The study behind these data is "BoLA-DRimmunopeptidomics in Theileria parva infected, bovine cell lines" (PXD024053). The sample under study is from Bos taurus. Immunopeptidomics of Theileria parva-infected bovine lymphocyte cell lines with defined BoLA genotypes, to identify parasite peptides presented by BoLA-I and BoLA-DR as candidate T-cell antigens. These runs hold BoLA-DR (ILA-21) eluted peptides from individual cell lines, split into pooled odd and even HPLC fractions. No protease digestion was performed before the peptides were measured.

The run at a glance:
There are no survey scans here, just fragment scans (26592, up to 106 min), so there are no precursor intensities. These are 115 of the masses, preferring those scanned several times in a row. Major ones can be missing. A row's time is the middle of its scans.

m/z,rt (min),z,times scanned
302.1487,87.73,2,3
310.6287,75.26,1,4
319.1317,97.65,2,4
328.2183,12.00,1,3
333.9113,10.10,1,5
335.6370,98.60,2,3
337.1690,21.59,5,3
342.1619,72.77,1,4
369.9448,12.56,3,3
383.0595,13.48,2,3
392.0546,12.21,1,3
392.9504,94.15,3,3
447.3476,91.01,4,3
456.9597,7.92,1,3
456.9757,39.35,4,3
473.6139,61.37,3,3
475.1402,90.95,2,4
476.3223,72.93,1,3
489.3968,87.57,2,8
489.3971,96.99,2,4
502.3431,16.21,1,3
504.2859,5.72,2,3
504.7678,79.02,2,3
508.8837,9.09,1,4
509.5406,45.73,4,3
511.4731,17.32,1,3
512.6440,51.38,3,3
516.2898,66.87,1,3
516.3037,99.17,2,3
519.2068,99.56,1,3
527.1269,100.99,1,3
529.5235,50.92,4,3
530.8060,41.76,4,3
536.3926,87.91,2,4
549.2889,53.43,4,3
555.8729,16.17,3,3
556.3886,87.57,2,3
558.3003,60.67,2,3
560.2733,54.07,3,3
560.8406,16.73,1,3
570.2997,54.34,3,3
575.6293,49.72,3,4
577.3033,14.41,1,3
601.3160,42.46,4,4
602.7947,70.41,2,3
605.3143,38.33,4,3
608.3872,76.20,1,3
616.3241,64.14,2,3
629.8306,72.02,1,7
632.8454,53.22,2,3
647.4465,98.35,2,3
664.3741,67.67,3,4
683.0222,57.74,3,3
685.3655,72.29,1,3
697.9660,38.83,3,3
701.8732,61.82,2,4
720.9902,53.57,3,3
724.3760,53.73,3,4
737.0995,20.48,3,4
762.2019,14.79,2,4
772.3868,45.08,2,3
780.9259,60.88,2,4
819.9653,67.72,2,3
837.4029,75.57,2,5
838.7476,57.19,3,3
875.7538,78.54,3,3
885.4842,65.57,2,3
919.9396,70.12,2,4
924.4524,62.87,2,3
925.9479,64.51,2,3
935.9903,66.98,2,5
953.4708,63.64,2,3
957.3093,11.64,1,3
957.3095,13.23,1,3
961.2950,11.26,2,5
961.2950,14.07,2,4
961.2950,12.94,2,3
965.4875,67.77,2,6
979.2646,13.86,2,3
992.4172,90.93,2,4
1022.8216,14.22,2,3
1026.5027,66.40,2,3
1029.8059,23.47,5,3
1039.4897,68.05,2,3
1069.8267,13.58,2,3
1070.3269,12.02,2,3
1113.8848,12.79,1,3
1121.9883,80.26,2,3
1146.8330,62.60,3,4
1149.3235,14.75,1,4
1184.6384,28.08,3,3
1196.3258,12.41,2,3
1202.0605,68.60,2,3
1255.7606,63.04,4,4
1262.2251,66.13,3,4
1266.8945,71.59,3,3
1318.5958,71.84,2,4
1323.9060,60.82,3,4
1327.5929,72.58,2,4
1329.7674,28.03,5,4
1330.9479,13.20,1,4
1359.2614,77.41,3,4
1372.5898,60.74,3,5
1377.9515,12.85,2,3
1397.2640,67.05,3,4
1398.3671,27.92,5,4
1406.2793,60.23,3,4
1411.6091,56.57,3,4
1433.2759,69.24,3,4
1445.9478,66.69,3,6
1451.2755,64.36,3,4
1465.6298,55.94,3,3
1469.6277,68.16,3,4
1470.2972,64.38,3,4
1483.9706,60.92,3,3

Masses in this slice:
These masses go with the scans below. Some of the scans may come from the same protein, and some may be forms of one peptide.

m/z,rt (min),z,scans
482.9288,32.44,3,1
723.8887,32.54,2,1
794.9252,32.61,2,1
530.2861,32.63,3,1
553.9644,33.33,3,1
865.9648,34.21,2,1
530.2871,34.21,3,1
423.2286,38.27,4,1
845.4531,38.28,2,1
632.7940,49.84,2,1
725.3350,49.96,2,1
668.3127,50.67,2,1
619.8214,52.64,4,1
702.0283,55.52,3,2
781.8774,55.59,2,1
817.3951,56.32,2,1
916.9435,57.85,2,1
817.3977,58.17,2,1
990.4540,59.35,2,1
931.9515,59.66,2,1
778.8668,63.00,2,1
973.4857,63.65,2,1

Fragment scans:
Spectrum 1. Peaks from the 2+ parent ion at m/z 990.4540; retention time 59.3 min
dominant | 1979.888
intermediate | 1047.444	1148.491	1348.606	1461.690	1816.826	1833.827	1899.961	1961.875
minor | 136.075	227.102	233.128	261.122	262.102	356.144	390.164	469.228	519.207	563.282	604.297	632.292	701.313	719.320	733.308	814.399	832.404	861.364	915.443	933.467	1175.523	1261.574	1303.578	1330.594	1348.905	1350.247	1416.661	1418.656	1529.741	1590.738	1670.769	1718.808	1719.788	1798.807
Fragment matches:
262.102 → y2 +DQ
733.308 → y6
861.364 → y7 +Q
1047.444 → y8 +W
1148.491 → y9 +T
1261.574 → y10 +L
1348.606 → y11 +S
1461.690 → y12 +I
1590.738 → y13 +E
1719.788 → y14 +E
1816.826 → y15 +P
261.122 → b2 +YP
390.164 → b3 +E
519.207 → b4 +E
632.292 → b5 +I
719.320 → b6 +S
832.404 → b7 +L
1718.808 → b14
1833.827 → b15 +D
1330.594 → y11-18
1798.807 → y15-18
701.313 → b6-18
814.399 → b7-18
915.443 → b8-18
233.128 → a2
604.297 → a5
1979.888 → prec
227.102 → internal PE
356.144 → internal PEE
469.228 → internal PEEI
136.075 → imm. Y
Proposed sequence: YPEEISLTWQREGEDQ (99%)
From: MHC class I antigen (A0A7S6SPV5)

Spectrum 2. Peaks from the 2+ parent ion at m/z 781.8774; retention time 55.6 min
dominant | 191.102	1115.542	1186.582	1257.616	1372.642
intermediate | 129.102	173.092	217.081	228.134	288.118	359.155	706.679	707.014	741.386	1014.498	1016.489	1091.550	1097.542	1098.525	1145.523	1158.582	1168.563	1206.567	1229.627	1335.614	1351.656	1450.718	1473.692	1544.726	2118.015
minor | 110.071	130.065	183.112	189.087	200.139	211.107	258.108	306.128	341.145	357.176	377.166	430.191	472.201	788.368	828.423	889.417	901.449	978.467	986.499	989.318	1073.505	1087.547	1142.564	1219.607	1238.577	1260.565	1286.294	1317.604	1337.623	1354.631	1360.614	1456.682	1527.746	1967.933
Fragment matches:
191.102 → y2 +TA
306.128 → y3 +D
377.166 → y4 +A
978.467 → y9
1091.550 → y10 +L
1206.567 → y11 +D
1335.614 → y12 +E
228.134 → b2 +LN
357.176 → b3 +E
472.201 → b4 +D
741.386 → b6 +LR
828.423 → b7 +S
1014.498 → b8 +W
1115.542 → b9 +T
1186.582 → b10 +A
1257.616 → b11 +A
1372.642 → b12 +D
1473.692 → b13 +T
173.092 → y2-18
288.118 → y3-18
359.155 → y4-18
430.191 → y5-18
1317.604 → y12-18
211.107 → b2-17
1097.542 → b9-18
1098.525 → b9-17
1168.563 → b10-18
1354.631 → b12-18
200.139 → a2
986.499 → a8
1087.547 → a9
1158.582 → a10
1229.627 → a11
189.087 → internal DT-28
217.081 → internal DT
258.108 → internal AAD
Proposed sequence: LNEDLRSWTAADTA (99%)
From: MHC class I antigen (A0A7S6SPV5)

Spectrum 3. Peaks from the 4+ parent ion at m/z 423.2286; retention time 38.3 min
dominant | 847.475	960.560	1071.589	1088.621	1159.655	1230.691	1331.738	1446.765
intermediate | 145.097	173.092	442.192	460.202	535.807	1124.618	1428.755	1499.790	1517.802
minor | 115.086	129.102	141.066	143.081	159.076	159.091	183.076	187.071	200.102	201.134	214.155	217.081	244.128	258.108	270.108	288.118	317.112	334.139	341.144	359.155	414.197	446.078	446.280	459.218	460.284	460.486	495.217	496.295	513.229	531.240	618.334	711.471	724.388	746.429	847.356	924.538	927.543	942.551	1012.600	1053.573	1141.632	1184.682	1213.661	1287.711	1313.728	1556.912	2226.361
Fragment matches:
334.139 → y2 +WE
618.334 → y4 +RK
746.429 → y5 +K
847.475 → y6 +T
960.560 → y7 +I
1088.621 → y8 +Q
1159.655 → y9 +A
1230.691 → y10 +A
1331.738 → y11 +T
1446.765 → y12 +D
1517.802 → y13 +A
173.092 → b2 +TA
244.128 → b3 +A
359.155 → b4 +D
460.202 → b5 +T
531.240 → b6 +A
942.551 → y7-18
1071.589 → y8-17
535.807 → y8-18^2
1213.661 → y10-17
1313.728 → y11-18
1428.755 → y12-18
1499.790 → y13-18
341.144 → b4-18
442.192 → b5-18
513.229 → b6-18
145.097 → a2
115.086 → internal AA-28
143.081 → internal AA
159.076 → internal AD-28
187.071 → internal AD
200.102 → internal AQ
217.081 → internal DT
258.108 → internal AAD
270.108 → internal ADT-18
288.118 → internal ADT
159.091 → imm. W
Proposed sequence: TAADTAAQITKRKWE (99%)
From: MHC class I antigen (A0A7S6SPV5)

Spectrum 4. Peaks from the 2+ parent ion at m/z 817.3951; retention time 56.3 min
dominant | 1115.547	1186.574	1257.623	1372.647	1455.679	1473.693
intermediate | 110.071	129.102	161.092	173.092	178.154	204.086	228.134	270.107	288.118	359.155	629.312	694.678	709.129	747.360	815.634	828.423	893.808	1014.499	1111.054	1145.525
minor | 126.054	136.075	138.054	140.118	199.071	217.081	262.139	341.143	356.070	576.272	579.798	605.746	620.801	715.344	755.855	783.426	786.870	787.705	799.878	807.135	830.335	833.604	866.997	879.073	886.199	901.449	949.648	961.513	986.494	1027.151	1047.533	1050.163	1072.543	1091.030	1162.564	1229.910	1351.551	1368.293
Compared with scan 2, this peptide measures about 71.04 Da heavier. The peaks in common include that scan's b2, b7, b8, b9, b10, b11, b12 and b13. Shifted by that mass: scan 2's y2 to 262.139 (y3 here).
Fragment matches:
161.092 → y2 +AA
262.139 → y3 +T
228.134 → b2 +LN
828.423 → b7
1014.499 → b8 +W
1115.547 → b9 +T
1186.574 → b10 +A
1257.623 → b11 +A
629.312 → b11^2
1372.647 → b12 +D
1473.693 → b13 +T
359.155 → y4-18
620.801 → b11-17^2
1455.679 → b13-18
173.092 → internal TA
199.071 → internal DT-18
217.081 → internal DT
270.107 → internal ADT-18
288.118 → internal ADT
Proposed sequence: LNEDLRSWTAADTAA (99%)
From: MHC class I antigen (A0A7S6SPV5)

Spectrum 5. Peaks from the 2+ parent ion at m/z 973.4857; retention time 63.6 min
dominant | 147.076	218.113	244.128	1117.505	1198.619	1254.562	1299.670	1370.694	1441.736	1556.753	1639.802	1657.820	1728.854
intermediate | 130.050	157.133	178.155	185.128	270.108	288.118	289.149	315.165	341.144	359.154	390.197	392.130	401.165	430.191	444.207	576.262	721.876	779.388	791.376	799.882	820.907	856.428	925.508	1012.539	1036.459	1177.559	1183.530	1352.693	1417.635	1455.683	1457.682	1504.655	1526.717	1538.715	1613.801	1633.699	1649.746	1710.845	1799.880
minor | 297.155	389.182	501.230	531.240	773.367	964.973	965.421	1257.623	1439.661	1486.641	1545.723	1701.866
Fragment matches:
147.076 → y1 +Q
218.113 → y2 +A
289.149 → y3 +A
390.197 → y4 +T
576.262 → y6 +AD
1177.559 → y11
185.128 → b2 +IA
925.508 → b8
1012.539 → b9 +S
1198.619 → b10 +W
1299.670 → b11 +T
1370.694 → b12 +A
1441.736 → b13 +A
1556.753 → b14 +D
1657.820 → b15 +T
1728.854 → b16 +A
1799.880 → b17 +A
130.050 → y1-17
1352.693 → b12-18
1639.802 → b15-18
820.907 → b15-17^2
1710.845 → b16-18
157.133 → a2
964.973 → prec-17^2
244.128 → internal TAA
270.108 → internal ADT-18
288.118 → internal ADT
359.154 → internal TAAD
Proposed sequence: IALNEDLRSWTAADTAAQ (50%); or LALNEDLRSWTAADTAAQ (50%)
The sequence fits with Ile and with Leu.
From: MHC class I antigen (A0A7S6SPV5)
Likely co-fragmented peptide: NSLESYAFNMKATVEDE, 2+, precursor 974.44. Ions: b3 315.165, y3 392.130, b4 444.207, b5 531.240, y7 791.376, y9 1036.459, y10 1183.530, y11 1254.562, y12 1417.635, y13 1504.655, y14 1633.699

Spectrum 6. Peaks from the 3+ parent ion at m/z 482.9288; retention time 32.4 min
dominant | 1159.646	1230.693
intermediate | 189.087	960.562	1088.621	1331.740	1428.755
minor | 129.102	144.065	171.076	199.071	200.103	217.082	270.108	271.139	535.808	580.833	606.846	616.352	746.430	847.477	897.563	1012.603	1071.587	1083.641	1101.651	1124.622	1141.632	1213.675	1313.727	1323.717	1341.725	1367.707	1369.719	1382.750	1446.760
Against scan 3, the neutral mass is about 243.12 Da lighter. Recurring here: that scan's y5, y6, y7, y8, y9, y10 and y11. Shifted by that mass: scan 3's b5 to 217.082 (b2 here).
Fragment matches:
746.430 → y5
847.477 → y6 +T
960.562 → y7 +I
1088.621 → y8 +Q
1159.646 → y9 +A
1230.693 → y10 +A
1331.740 → y11 +T
217.082 → b2 +DT
1071.587 → y8-17
535.808 → y8-18^2
1213.675 → y10-17
606.846 → y10-18^2
1313.727 → y11-18
199.071 → b2-18
270.108 → b3-18
189.087 → a2
1446.760 → prec
200.103 → internal AQ
271.139 → internal AAQ
Proposed sequence: DTAAQITKRKWE (99%)
From: MHC class I antigen (A0A7S6SPV5)

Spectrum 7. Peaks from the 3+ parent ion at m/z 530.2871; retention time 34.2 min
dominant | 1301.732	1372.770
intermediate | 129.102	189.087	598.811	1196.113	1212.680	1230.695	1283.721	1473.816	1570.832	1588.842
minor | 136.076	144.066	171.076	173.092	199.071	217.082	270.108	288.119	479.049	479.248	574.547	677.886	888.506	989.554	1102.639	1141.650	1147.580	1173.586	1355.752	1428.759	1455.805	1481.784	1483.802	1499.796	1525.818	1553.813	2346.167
Compared with scan 6, this peptide measures about 142.07 Da heavier. Shared peaks include that scan's b2. Moved by the same mass: scan 6's y5 to 888.506 (y7 here), y6 to 989.554 (y8 here), y7 to 1102.639 (y9 here), y8 to 1230.695 (y10 here), y9 to 1301.732 (y11 here).
Fragment matches:
888.506 → y7
989.554 → y8 +T
1102.639 → y9 +I
1230.695 → y10 +Q
1301.732 → y11 +A
1372.770 → y12 +A
1473.816 → y13 +T
217.082 → b2 +DT
288.119 → b3 +A
1428.759 → b12
1499.796 → b13 +A
1212.680 → y10-18
1283.721 → y11-18
1355.752 → y12-17
677.886 → y12-18^2
1455.805 → y13-18
199.071 → b2-18
270.108 → b3-18
1481.784 → b13-18
189.087 → a2
1588.842 → prec
173.092 → internal TA
Proposed sequence: DTAAQITKRKWEAA (99%)
From: MHC class I antigen (A0A7S6SPV5)

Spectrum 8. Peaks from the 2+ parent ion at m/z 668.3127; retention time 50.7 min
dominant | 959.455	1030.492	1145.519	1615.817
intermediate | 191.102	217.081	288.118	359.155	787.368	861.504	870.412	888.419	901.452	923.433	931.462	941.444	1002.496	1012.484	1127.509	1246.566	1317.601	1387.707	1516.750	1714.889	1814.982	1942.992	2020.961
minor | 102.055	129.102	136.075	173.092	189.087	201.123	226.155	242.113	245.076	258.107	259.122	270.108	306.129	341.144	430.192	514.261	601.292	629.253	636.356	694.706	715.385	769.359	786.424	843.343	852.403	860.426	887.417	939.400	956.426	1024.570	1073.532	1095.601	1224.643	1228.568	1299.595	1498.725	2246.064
Against scan 2, this peptide measures about 227.13 Da lighter. Recurring here: scan 2's y2 and y3. Moved by the same mass: that scan's b4 to 245.076 (b2 here), b6 to 514.261 (b4 here), b7 to 601.292 (b5 here), b8 to 787.368 (b6 here), b9 to 888.419 (b7 here).
Fragment matches:
191.102 → y2 +TA
306.129 → y3 +D
245.076 → b2 +ED
514.261 → b4 +LR
601.292 → b5 +S
787.368 → b6 +W
888.419 → b7 +T
959.455 → b8 +A
1030.492 → b9 +A
1145.519 → b10 +D
1246.566 → b11 +T
173.092 → y2-18
288.118 → y3-18
359.155 → y4-18
430.192 → y5-18
1073.532 → y10-18
769.359 → b6-18
870.412 → b7-18
941.444 → b8-18
1012.484 → b9-18
1127.509 → b10-18
102.055 → a1
217.081 → a2
860.426 → a7
931.462 → a8
1002.496 → a9
258.107 → internal AAD
Proposed sequence: EDLRSWTAADTA (99%)
From: MHC class I antigen (A0A7S6SPV5)

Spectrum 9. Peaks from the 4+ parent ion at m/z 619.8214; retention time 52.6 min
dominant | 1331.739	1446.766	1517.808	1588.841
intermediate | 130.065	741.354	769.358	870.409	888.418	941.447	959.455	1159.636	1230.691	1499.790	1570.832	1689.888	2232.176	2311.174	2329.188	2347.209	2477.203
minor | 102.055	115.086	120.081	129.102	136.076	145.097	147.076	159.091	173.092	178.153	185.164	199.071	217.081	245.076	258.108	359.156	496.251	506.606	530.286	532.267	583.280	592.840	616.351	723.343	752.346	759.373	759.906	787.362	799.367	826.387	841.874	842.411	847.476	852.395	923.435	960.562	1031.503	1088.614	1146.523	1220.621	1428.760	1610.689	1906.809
Against scan 3, the neutral mass is about 786.37 Da heavier. Recurring here: scan 3's y6, y7, y8, y10, y11, y12 and y13. Shifted by that mass: scan 3's b2 to 959.455 (b8 here).
Fragment matches:
847.476 → y6
960.562 → y7 +I
1088.614 → y8 +Q
1230.691 → y10 +AA
1331.739 → y11 +T
1446.766 → y12 +D
1517.808 → y13 +A
506.606 → y13^3
1588.841 → y14 +A
530.286 → y14^3
1689.888 → y15 +T
2232.176 → y19
2347.209 → y20 +D
245.076 → b2 +ED
888.418 → b7
959.455 → b8 +A
2329.188 → b20
1428.760 → y12-18
1499.790 → y13-18
1570.832 → y14-18
496.251 → b4-18
583.280 → b5-18
769.358 → b6-18
870.409 → b7-18
941.447 → b8-18
2311.174 → b20-18
102.055 → a1
217.081 → a2
145.097 → internal TA-28
173.092 → internal TA
258.108 → internal AAD
359.156 → internal TAAD
159.091 → imm. W
Proposed sequence: EDLRSWTAADTAAQITKRKWE (99%)
From: MHC class I antigen (A0A7S6SPV5)

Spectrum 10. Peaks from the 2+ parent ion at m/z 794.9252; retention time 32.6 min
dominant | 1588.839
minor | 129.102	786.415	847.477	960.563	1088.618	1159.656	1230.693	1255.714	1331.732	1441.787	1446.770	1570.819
Compared with scan 3, this peptide measures about 101.05 Da lighter. The peaks in common include scan 3's y6, y7, y8, y9, y10, y11 and y12.
Fragment matches:
847.477 → y6
960.563 → y7 +I
1088.618 → y8 +Q
1159.656 → y9 +A
1230.693 → y10 +A
1331.732 → y11 +T
1446.770 → y12 +D
1255.714 → b12
1441.787 → b13 +W
786.415 → prec-17^2
1588.839 → prec
Proposed sequence: AADTAAQITKRKWE (99%)
From: MHC class I antigen (A0A7S6SPV5)

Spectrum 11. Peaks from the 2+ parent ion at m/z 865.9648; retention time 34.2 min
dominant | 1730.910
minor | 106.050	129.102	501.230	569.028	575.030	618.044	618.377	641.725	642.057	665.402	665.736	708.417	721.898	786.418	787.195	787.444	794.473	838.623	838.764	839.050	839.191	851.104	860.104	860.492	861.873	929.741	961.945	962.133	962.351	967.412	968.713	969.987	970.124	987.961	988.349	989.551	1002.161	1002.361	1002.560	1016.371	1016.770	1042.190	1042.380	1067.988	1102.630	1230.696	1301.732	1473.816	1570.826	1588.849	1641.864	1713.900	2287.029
Compared with scan 7, the neutral mass is about 142.08 Da heavier. The peaks in common include scan 7's y8, y9, y10, y11 and y13. Shifted by that mass: scan 7's b12 to 1570.826 (b14 here), b13 to 1641.864 (b15 here).
Fragment matches:
989.551 → y8
1102.630 → y9 +I
1230.696 → y10 +Q
1301.732 → y11 +A
1473.816 → y13 +TA
1588.849 → y14 +D
501.230 → b6
1570.826 → b14
1641.864 → b15 +A
786.418 → y14-17^2
1730.910 → prec
Proposed sequence: AADTAAQITKRKWEAA (99%)
From: MHC class I antigen (A0A7S6SPV5)

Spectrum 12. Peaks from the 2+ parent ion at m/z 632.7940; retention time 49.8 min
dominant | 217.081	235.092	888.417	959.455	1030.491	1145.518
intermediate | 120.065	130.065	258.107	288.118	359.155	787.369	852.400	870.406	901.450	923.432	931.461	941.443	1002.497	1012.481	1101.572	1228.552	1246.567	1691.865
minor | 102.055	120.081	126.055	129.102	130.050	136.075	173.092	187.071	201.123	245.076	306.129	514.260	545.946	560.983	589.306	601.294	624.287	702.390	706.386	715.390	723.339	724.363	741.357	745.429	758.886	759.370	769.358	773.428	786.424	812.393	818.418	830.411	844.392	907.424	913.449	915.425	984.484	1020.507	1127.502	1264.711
Relative to scan 8, the neutral mass is about 71.04 Da lighter. Shared peaks include that scan's b2, b4, b5, b6, b7, b8, b9 and b10. Shifted by that mass: scan 8's y2 to 120.065 (y1 here), y3 to 235.092 (y2 here).
Fragment matches:
120.065 → y1 +T
235.092 → y2 +D
306.129 → y3 +A
907.424 → y8
1020.507 → y9 +L
245.076 → b2 +ED
514.260 → b4 +LR
601.294 → b5 +S
787.369 → b6 +W
888.417 → b7 +T
959.455 → b8 +A
1030.491 → b9 +A
1145.518 → b10 +D
288.118 → y3-18
359.155 → y4-18
1002.497 → y9-18
769.358 → b6-18
870.406 → b7-18
941.443 → b8-18
1012.481 → b9-18
1127.502 → b10-18
102.055 → a1
217.081 → a2
931.461 → a8
173.092 → internal TA
187.071 → internal AD
258.107 → internal AAD
Proposed sequence: EDLRSWTAADT (99%)
From: MHC class I antigen (A0A7S6SPV5)

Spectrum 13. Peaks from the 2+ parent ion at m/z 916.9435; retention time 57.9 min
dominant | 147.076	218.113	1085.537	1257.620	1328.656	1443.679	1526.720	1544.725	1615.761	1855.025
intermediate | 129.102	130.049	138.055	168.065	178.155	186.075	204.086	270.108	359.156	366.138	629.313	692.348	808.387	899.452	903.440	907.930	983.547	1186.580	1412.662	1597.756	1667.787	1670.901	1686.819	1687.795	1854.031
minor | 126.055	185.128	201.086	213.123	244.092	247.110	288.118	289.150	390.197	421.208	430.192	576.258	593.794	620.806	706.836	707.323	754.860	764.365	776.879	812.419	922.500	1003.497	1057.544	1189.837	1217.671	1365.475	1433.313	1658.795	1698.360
Fragment matches:
147.076 → y1 +Q
218.113 → y2 +A
289.150 → y3 +A
390.197 → y4 +T
576.258 → y6 +AD
185.128 → b2 +AL
812.419 → b7
899.452 → b8 +S
1085.537 → b9 +W
1186.580 → b10 +T
593.794 → b10^2
1257.620 → b11 +A
629.313 → b11^2
1328.656 → b12 +A
1443.679 → b13 +D
1544.725 → b14 +T
1615.761 → b15 +A
808.387 → b15^2
1686.819 → b16 +A
130.049 → y1-17
201.086 → y2-17
620.806 → b11-17^2
1526.720 → b14-18
1597.756 → b15-18
1057.544 → a9
907.930 → prec-18^2
244.092 → internal NE
270.108 → internal ADT-18
288.118 → internal ADT
359.156 → internal TAAD
Proposed sequence: ALNEDLRSWTAADTAAQ (99%)
From: MHC class I antigen (A0A7S6SPV5)

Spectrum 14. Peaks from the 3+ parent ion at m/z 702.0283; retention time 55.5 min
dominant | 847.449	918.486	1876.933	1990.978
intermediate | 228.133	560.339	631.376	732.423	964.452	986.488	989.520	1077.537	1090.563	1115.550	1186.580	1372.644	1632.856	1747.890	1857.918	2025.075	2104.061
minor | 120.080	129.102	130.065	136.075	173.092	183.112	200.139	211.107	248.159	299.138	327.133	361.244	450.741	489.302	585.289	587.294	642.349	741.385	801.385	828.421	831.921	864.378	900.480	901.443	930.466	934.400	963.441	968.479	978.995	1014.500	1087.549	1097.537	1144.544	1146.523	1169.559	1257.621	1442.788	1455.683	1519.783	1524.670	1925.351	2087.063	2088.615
Relative to scan 4, the neutral mass is about 470.29 Da heavier. Shared peaks include that scan's b2, b7, b8, b9, b10, b11 and b12. Shifted by that mass: that scan's y2 to 631.376 (y6 here), y3 to 732.423 (y7 here).
Fragment matches:
248.159 → y2 +TK
361.244 → y3 +I
489.302 → y4 +Q
560.339 → y5 +A
631.376 → y6 +A
732.423 → y7 +T
847.449 → y8 +D
918.486 → y9 +A
989.520 → y10 +A
1090.563 → y11 +T
1519.783 → y14 +RSW
1632.856 → y15 +L
1747.890 → y16 +D
1876.933 → y17 +E
1990.978 → y18 +N
228.133 → b2 +LN
585.289 → b5 +EDL
741.385 → b6 +R
828.421 → b7 +S
1014.500 → b8 +W
1115.550 → b9 +T
1186.580 → b10 +A
1257.621 → b11 +A
1372.644 → b12 +D
129.102 → y1-18
900.480 → y9-18
450.741 → y9-18^2
930.466 → y17-17^2
211.107 → b2-17
1097.537 → b9-18
1169.559 → b10-17
1455.683 → b13-18
200.139 → a2
1087.549 → a9
2104.061 → prec
173.092 → internal TA
Proposed sequence: LNEDLRSWTAADTAAQITK (99%)
From: MHC class I antigen (A0A7S6SPV5)

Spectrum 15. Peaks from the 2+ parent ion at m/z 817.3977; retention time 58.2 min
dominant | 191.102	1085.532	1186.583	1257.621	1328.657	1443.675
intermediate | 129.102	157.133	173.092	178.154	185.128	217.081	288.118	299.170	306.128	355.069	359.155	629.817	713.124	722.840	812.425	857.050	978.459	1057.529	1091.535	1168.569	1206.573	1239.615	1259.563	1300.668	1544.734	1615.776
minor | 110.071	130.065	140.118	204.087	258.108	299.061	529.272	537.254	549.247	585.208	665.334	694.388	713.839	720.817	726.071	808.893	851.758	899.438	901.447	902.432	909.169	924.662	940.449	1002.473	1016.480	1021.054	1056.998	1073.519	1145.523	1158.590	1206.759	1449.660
Relative to scan 2, the neutral mass is about 71.04 Da heavier. The peaks in common include that scan's y2, y3, y9, y10 and y11. Moved by the same mass: that scan's b2 to 299.170 (b3 here), b6 to 812.425 (b7 here), b8 to 1085.532 (b9 here), b9 to 1186.583 (b10 here), b10 to 1257.621 (b11 here).
Fragment matches:
191.102 → y2 +TA
306.128 → y3 +D
549.247 → y6 +TAA
978.459 → y9 +RSW
1091.535 → y10 +L
1206.573 → y11 +D
1449.660 → y13 +NE
185.128 → b2 +AL
299.170 → b3 +N
812.425 → b7
1085.532 → b9 +SW
1186.583 → b10 +T
1257.621 → b11 +A
1328.657 → b12 +A
1443.675 → b13 +D
1544.734 → b14 +T
173.092 → y2-18
288.118 → y3-18
359.155 → y4-18
1168.569 → b10-18
1239.615 → b11-18
713.839 → b13-17^2
157.133 → a2
1158.590 → a10
1300.668 → a12
217.081 → internal DT
258.108 → internal AAD
Proposed sequence: ALNEDLRSWTAADTA (99%)
From: MHC class I antigen (A0A7S6SPV5)

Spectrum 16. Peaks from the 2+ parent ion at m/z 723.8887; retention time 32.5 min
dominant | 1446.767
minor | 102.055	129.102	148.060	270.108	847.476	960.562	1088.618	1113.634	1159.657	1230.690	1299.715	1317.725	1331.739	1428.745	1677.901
Same neutral mass as scan 6, in a different charge state and at about the same time. Recurring here: that scan's y6, y7, y8, y9, y10 and y11.
Fragment matches:
148.060 → y1 +E
847.476 → y6
960.562 → y7 +I
1088.618 → y8 +Q
1159.657 → y9 +A
1230.690 → y10 +A
1331.739 → y11 +T
1113.634 → b10
1299.715 → b11 +W
270.108 → b3-18
1446.767 → prec
102.055 → imm. E
Proposed sequence: DTAAQITKRKWE (99%)
From: MHC class I antigen (A0A7S6SPV5)

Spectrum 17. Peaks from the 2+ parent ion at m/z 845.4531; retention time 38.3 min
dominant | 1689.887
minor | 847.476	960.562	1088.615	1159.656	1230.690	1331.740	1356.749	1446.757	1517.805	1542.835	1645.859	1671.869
Same neutral mass as scan 3, in a different charge state and at about the same time. Shared peaks include scan 3's y6, y7, y8, y9, y10, y11, y12 and y13.
Fragment matches:
847.476 → y6
960.562 → y7 +I
1088.615 → y8 +Q
1159.656 → y9 +A
1230.690 → y10 +A
1331.740 → y11 +T
1446.757 → y12 +D
1517.805 → y13 +A
1356.749 → b13
1542.835 → b14 +W
1689.887 → prec
Proposed sequence: TAADTAAQITKRKWE (99%)
From: MHC class I antigen (A0A7S6SPV5)

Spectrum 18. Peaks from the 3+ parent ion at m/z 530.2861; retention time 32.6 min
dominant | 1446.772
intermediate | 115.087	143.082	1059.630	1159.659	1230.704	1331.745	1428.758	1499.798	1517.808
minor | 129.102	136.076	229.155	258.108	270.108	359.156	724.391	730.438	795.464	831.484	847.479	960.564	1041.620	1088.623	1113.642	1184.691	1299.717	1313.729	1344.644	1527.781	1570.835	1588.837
The same neutral mass as scan 10, in a different charge state and at about the same time. Shared peaks include that scan's y6, y7, y8, y9, y10, y11 and y12.
Fragment matches:
847.479 → y6
960.564 → y7 +I
1088.623 → y8 +Q
1159.659 → y9 +A
1230.704 → y10 +A
1331.745 → y11 +T
1446.772 → y12 +D
1517.808 → y13 +A
143.082 → b2 +AA
258.108 → b3 +D
359.156 → b4 +T
1313.729 → y11-18
1428.758 → y12-18
1499.798 → y13-18
115.087 → a2
1588.837 → prec
Proposed sequence: AADTAAQITKRKWE (99%)
From: MHC class I antigen (A0A7S6SPV5)

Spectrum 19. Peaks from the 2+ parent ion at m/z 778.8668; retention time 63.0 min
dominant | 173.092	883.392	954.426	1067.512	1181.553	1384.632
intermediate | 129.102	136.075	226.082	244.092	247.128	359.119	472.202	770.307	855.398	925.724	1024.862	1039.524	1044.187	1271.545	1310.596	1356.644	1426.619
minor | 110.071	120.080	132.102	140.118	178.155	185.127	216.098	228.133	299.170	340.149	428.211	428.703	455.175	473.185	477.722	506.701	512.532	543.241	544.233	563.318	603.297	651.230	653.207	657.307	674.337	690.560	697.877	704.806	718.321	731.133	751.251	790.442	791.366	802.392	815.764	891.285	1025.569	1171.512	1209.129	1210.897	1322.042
Fragment matches:
132.102 → y1 +L
247.128 → y2 +D
603.297 → y5 +LNE
674.337 → y6 +A
770.307 → b6
883.392 → b7 +L
954.426 → b8 +A
477.722 → b8^2
1067.512 → b9 +L
1181.553 → b10 +N
1310.596 → b11 +E
472.202 → y4-18
473.185 → y4-17
657.307 → y6-17
704.806 → b12-17^2
855.398 → a7
1039.524 → a9
185.127 → internal LA
216.098 → internal NE-28
226.082 → internal NE-18
228.133 → internal LN
244.092 → internal NE
299.170 → internal ALN
359.119 → internal NED
428.211 → internal ALNE
136.075 → imm. Y
Proposed sequence: YDGRDYLALNEDL (50%); or YDGRDYIALNEDL (50%)
The sequence fits with Ile and with Leu.
From: MHC class I antigen (A0A7S6SPV5)

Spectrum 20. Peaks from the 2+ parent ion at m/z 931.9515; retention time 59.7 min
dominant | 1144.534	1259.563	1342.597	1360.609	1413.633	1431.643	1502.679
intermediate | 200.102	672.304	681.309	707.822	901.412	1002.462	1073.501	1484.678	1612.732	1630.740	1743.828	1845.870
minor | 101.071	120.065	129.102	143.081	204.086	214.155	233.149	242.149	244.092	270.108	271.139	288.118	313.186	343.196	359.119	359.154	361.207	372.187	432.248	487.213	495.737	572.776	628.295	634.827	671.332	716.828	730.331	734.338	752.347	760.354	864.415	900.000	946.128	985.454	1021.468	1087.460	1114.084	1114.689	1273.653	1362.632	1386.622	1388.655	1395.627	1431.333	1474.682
Fragment matches:
120.065 → y1 +T
233.149 → y2 +I
361.207 → y3 +Q
432.248 → y4 +A
244.092 → b2 +NE
359.119 → b3 +D
901.412 → b7
1002.462 → b8 +T
1073.501 → b9 +A
1144.534 → b10 +A
572.776 → b10^2
1259.563 → b11 +D
1360.609 → b12 +T
1431.643 → b13 +A
1502.679 → b14 +A
1630.740 → b15 +Q
1743.828 → b16 +I
343.196 → y3-18
1342.597 → b12-18
1413.633 → b13-18
1484.678 → b14-18
1612.732 → b15-18
1474.682 → a14
143.081 → internal AA
200.102 → internal AQ
214.155 → internal QI-28
242.149 → internal QI
270.108 → internal ADT-18
271.139 → internal AAQ
288.118 → internal ADT
313.186 → internal AQI
359.154 → internal TAAD
372.187 → internal TAAQ
101.071 → imm. Q
Proposed sequence: NEDLRSWTAADTAAQIT (85%); or ENDLRSWTAADTAAQIT (15%)
The order of two neighbouring residues is in doubt.
From: MHC class I antigen (A0A7S6SPV5)

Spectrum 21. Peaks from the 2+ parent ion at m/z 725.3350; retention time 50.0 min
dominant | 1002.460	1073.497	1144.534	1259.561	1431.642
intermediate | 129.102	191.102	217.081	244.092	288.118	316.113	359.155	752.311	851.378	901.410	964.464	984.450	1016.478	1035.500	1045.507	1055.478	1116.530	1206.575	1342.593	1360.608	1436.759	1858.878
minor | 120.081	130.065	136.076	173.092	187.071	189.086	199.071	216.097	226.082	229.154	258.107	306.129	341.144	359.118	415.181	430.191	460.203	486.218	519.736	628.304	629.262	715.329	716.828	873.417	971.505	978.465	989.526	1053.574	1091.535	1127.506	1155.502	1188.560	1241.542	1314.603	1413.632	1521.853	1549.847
Compared with scan 2, this peptide measures about 113.08 Da lighter. The peaks in common include that scan's y2, y3, y9, y10 and y11. Shifted by that mass: that scan's b3 to 244.092 (b2 here), b4 to 359.118 (b3 here), b6 to 628.304 (b5 here), b7 to 715.329 (b6 here), b8 to 901.410 (b7 here).
Fragment matches:
191.102 → y2 +TA
306.129 → y3 +D
978.465 → y9
1091.535 → y10 +L
1206.575 → y11 +D
244.092 → b2 +NE
359.118 → b3 +D
628.304 → b5 +LR
715.329 → b6 +S
901.410 → b7 +W
1002.460 → b8 +T
1073.497 → b9 +A
1144.534 → b10 +A
1259.561 → b11 +D
1360.608 → b12 +T
173.092 → y2-18
288.118 → y3-18
359.155 → y4-18
430.191 → y5-18
1188.560 → y11-18
226.082 → b2-18
984.450 → b8-18
1055.478 → b9-18
1127.506 → b10-17
1241.542 → b11-18
1342.593 → b12-18
216.097 → a2
873.417 → a7
1045.507 → a9
189.086 → internal DT-28
199.071 → internal DT-18
217.081 → internal DT
258.107 → internal AAD
Proposed sequence: NEDLRSWTAADTA (99%)
From: MHC class I antigen (A0A7S6SPV5)
Likely co-fragmented peptide: ADEVALVDVM[Oxidation]EDK, 2+, precursor 725.34. Ions: b2 187.071, b3 316.113, b4 415.181, b5 486.218, y6 752.311, y7 851.378, y8 964.464, y9 1035.500

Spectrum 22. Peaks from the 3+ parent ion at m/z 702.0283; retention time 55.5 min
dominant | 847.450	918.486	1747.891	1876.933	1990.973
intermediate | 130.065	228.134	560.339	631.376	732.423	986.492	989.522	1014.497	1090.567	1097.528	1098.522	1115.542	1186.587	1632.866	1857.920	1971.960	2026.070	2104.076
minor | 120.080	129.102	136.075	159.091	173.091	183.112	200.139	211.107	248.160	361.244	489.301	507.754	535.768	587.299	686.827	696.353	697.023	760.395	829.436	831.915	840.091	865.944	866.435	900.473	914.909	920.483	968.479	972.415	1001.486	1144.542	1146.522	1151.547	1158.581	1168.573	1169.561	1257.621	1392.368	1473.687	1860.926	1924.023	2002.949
The same precursor as scan 14 and at about the same time. Recurring here: that scan's y8, y9, y10, y11, y15, y16, y17 and y18.
Fragment matches:
248.160 → y2 +TK
361.244 → y3 +I
489.301 → y4 +Q
560.339 → y5 +A
631.376 → y6 +A
732.423 → y7 +T
847.450 → y8 +D
918.486 → y9 +A
989.522 → y10 +A
1090.567 → y11 +T
760.395 → y14^2 +RSW
1632.866 → y15 +L
1747.891 → y16 +D
1876.933 → y17 +E
1990.973 → y18 +N
228.134 → b2 +LN
1014.497 → b8
507.754 → b8^2
1115.542 → b9 +T
1186.587 → b10 +A
1257.621 → b11 +A
686.827 → b12^2 +D
1473.687 → b13 +T
129.102 → y1-18
829.436 → y8-18
900.473 → y9-18
865.944 → y16-17^2
211.107 → b2-17
1097.528 → b9-18
1098.522 → b9-17
1168.573 → b10-18
1169.561 → b10-17
200.139 → a2
1158.581 → a10
696.353 → prec-17^3
173.091 → internal TA
159.091 → imm. W
Proposed sequence: LNEDLRSWTAADTAAQITK (99%)
From: MHC class I antigen (A0A7S6SPV5)

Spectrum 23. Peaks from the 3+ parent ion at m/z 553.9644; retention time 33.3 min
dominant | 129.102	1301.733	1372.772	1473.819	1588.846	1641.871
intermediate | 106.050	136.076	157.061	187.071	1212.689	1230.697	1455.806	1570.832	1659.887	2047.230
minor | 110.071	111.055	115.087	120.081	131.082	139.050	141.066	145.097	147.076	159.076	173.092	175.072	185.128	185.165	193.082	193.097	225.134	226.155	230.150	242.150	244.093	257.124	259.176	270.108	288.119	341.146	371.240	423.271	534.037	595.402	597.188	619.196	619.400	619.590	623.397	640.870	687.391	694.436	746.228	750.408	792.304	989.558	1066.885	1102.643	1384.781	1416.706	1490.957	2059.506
Compared with scan 7, this peptide measures about 71.03 Da heavier. Recurring here: scan 7's y8, y9, y10, y11, y12 and y13. Moved by the same mass: scan 7's b2 to 288.119 (b3 here), b13 to 1570.832 (b14 here).
Fragment matches:
989.558 → y8
1102.643 → y9 +I
1230.697 → y10 +Q
1301.733 → y11 +A
1372.772 → y12 +A
1473.819 → y13 +T
1588.846 → y14 +D
187.071 → b2 +AD
288.119 → b3 +T
750.408 → b13^2
1570.832 → b14 +A
1212.689 → y10-18
1455.806 → y13-18
270.108 → b3-18
341.146 → b4-18
159.076 → a2
1659.887 → prec
145.097 → internal TA-28
173.092 → internal TA
230.150 → internal TK
242.150 → internal QI
Proposed sequence: ADTAAQITKRKWEAA (99%)
From: MHC class I antigen (A0A7S6SPV5)

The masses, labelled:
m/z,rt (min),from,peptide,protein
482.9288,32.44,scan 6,DTAAQITKRKWE,MHC class I antigen (A0A7S6SPV5)
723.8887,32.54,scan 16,DTAAQITKRKWE,MHC class I antigen (A0A7S6SPV5)
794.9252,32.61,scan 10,AADTAAQITKRKWE,MHC class I antigen (A0A7S6SPV5)
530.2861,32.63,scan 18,AADTAAQITKRKWE,MHC class I antigen (A0A7S6SPV5)
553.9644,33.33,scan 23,ADTAAQITKRKWEAA,MHC class I antigen (A0A7S6SPV5)
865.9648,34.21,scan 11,AADTAAQITKRKWEAA,MHC class I antigen (A0A7S6SPV5)
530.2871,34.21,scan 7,DTAAQITKRKWEAA,MHC class I antigen (A0A7S6SPV5)
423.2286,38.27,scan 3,TAADTAAQITKRKWE,MHC class I antigen (A0A7S6SPV5)
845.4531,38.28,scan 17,TAADTAAQITKRKWE,MHC class I antigen (A0A7S6SPV5)
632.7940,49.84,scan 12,EDLRSWTAADT,MHC class I antigen (A0A7S6SPV5)
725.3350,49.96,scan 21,NEDLRSWTAADTA,MHC class I antigen (A0A7S6SPV5)
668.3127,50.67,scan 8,EDLRSWTAADTA,MHC class I antigen (A0A7S6SPV5)
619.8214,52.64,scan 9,EDLRSWTAADTAAQITKRKWE,MHC class I antigen (A0A7S6SPV5)
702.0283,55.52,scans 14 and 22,LNEDLRSWTAADTAAQITK,MHC class I antigen (A0A7S6SPV5)
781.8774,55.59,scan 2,LNEDLRSWTAADTA,MHC class I antigen (A0A7S6SPV5)
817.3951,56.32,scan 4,LNEDLRSWTAADTAA,MHC class I antigen (A0A7S6SPV5)
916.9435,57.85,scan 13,ALNEDLRSWTAADTAAQ,MHC class I antigen (A0A7S6SPV5)
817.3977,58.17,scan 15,ALNEDLRSWTAADTA,MHC class I antigen (A0A7S6SPV5)
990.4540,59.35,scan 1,YPEEISLTWQREGEDQ,MHC class I antigen (A0A7S6SPV5)
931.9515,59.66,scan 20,NEDLRSWTAADTAAQIT,MHC class I antigen (A0A7S6SPV5)
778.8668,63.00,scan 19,YDGRDYLALNEDL (I or L uncertain),MHC class I antigen (A0A7S6SPV5)
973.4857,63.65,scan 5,IALNEDLRSWTAADTAAQ (I or L uncertain),MHC class I antigen (A0A7S6SPV5)

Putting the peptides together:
- Scans 1, 2, 3, 4, 5, 6, 7, 8, 9, 10, 11, 12, 13, 14, 15, 16, 17, 18, 19, 20, 21, 22 and 23: 19 peptides of MHC class I antigen (A0A7S6SPV5). These scans cover residues 139-171 and 230-245 of its 357 residues.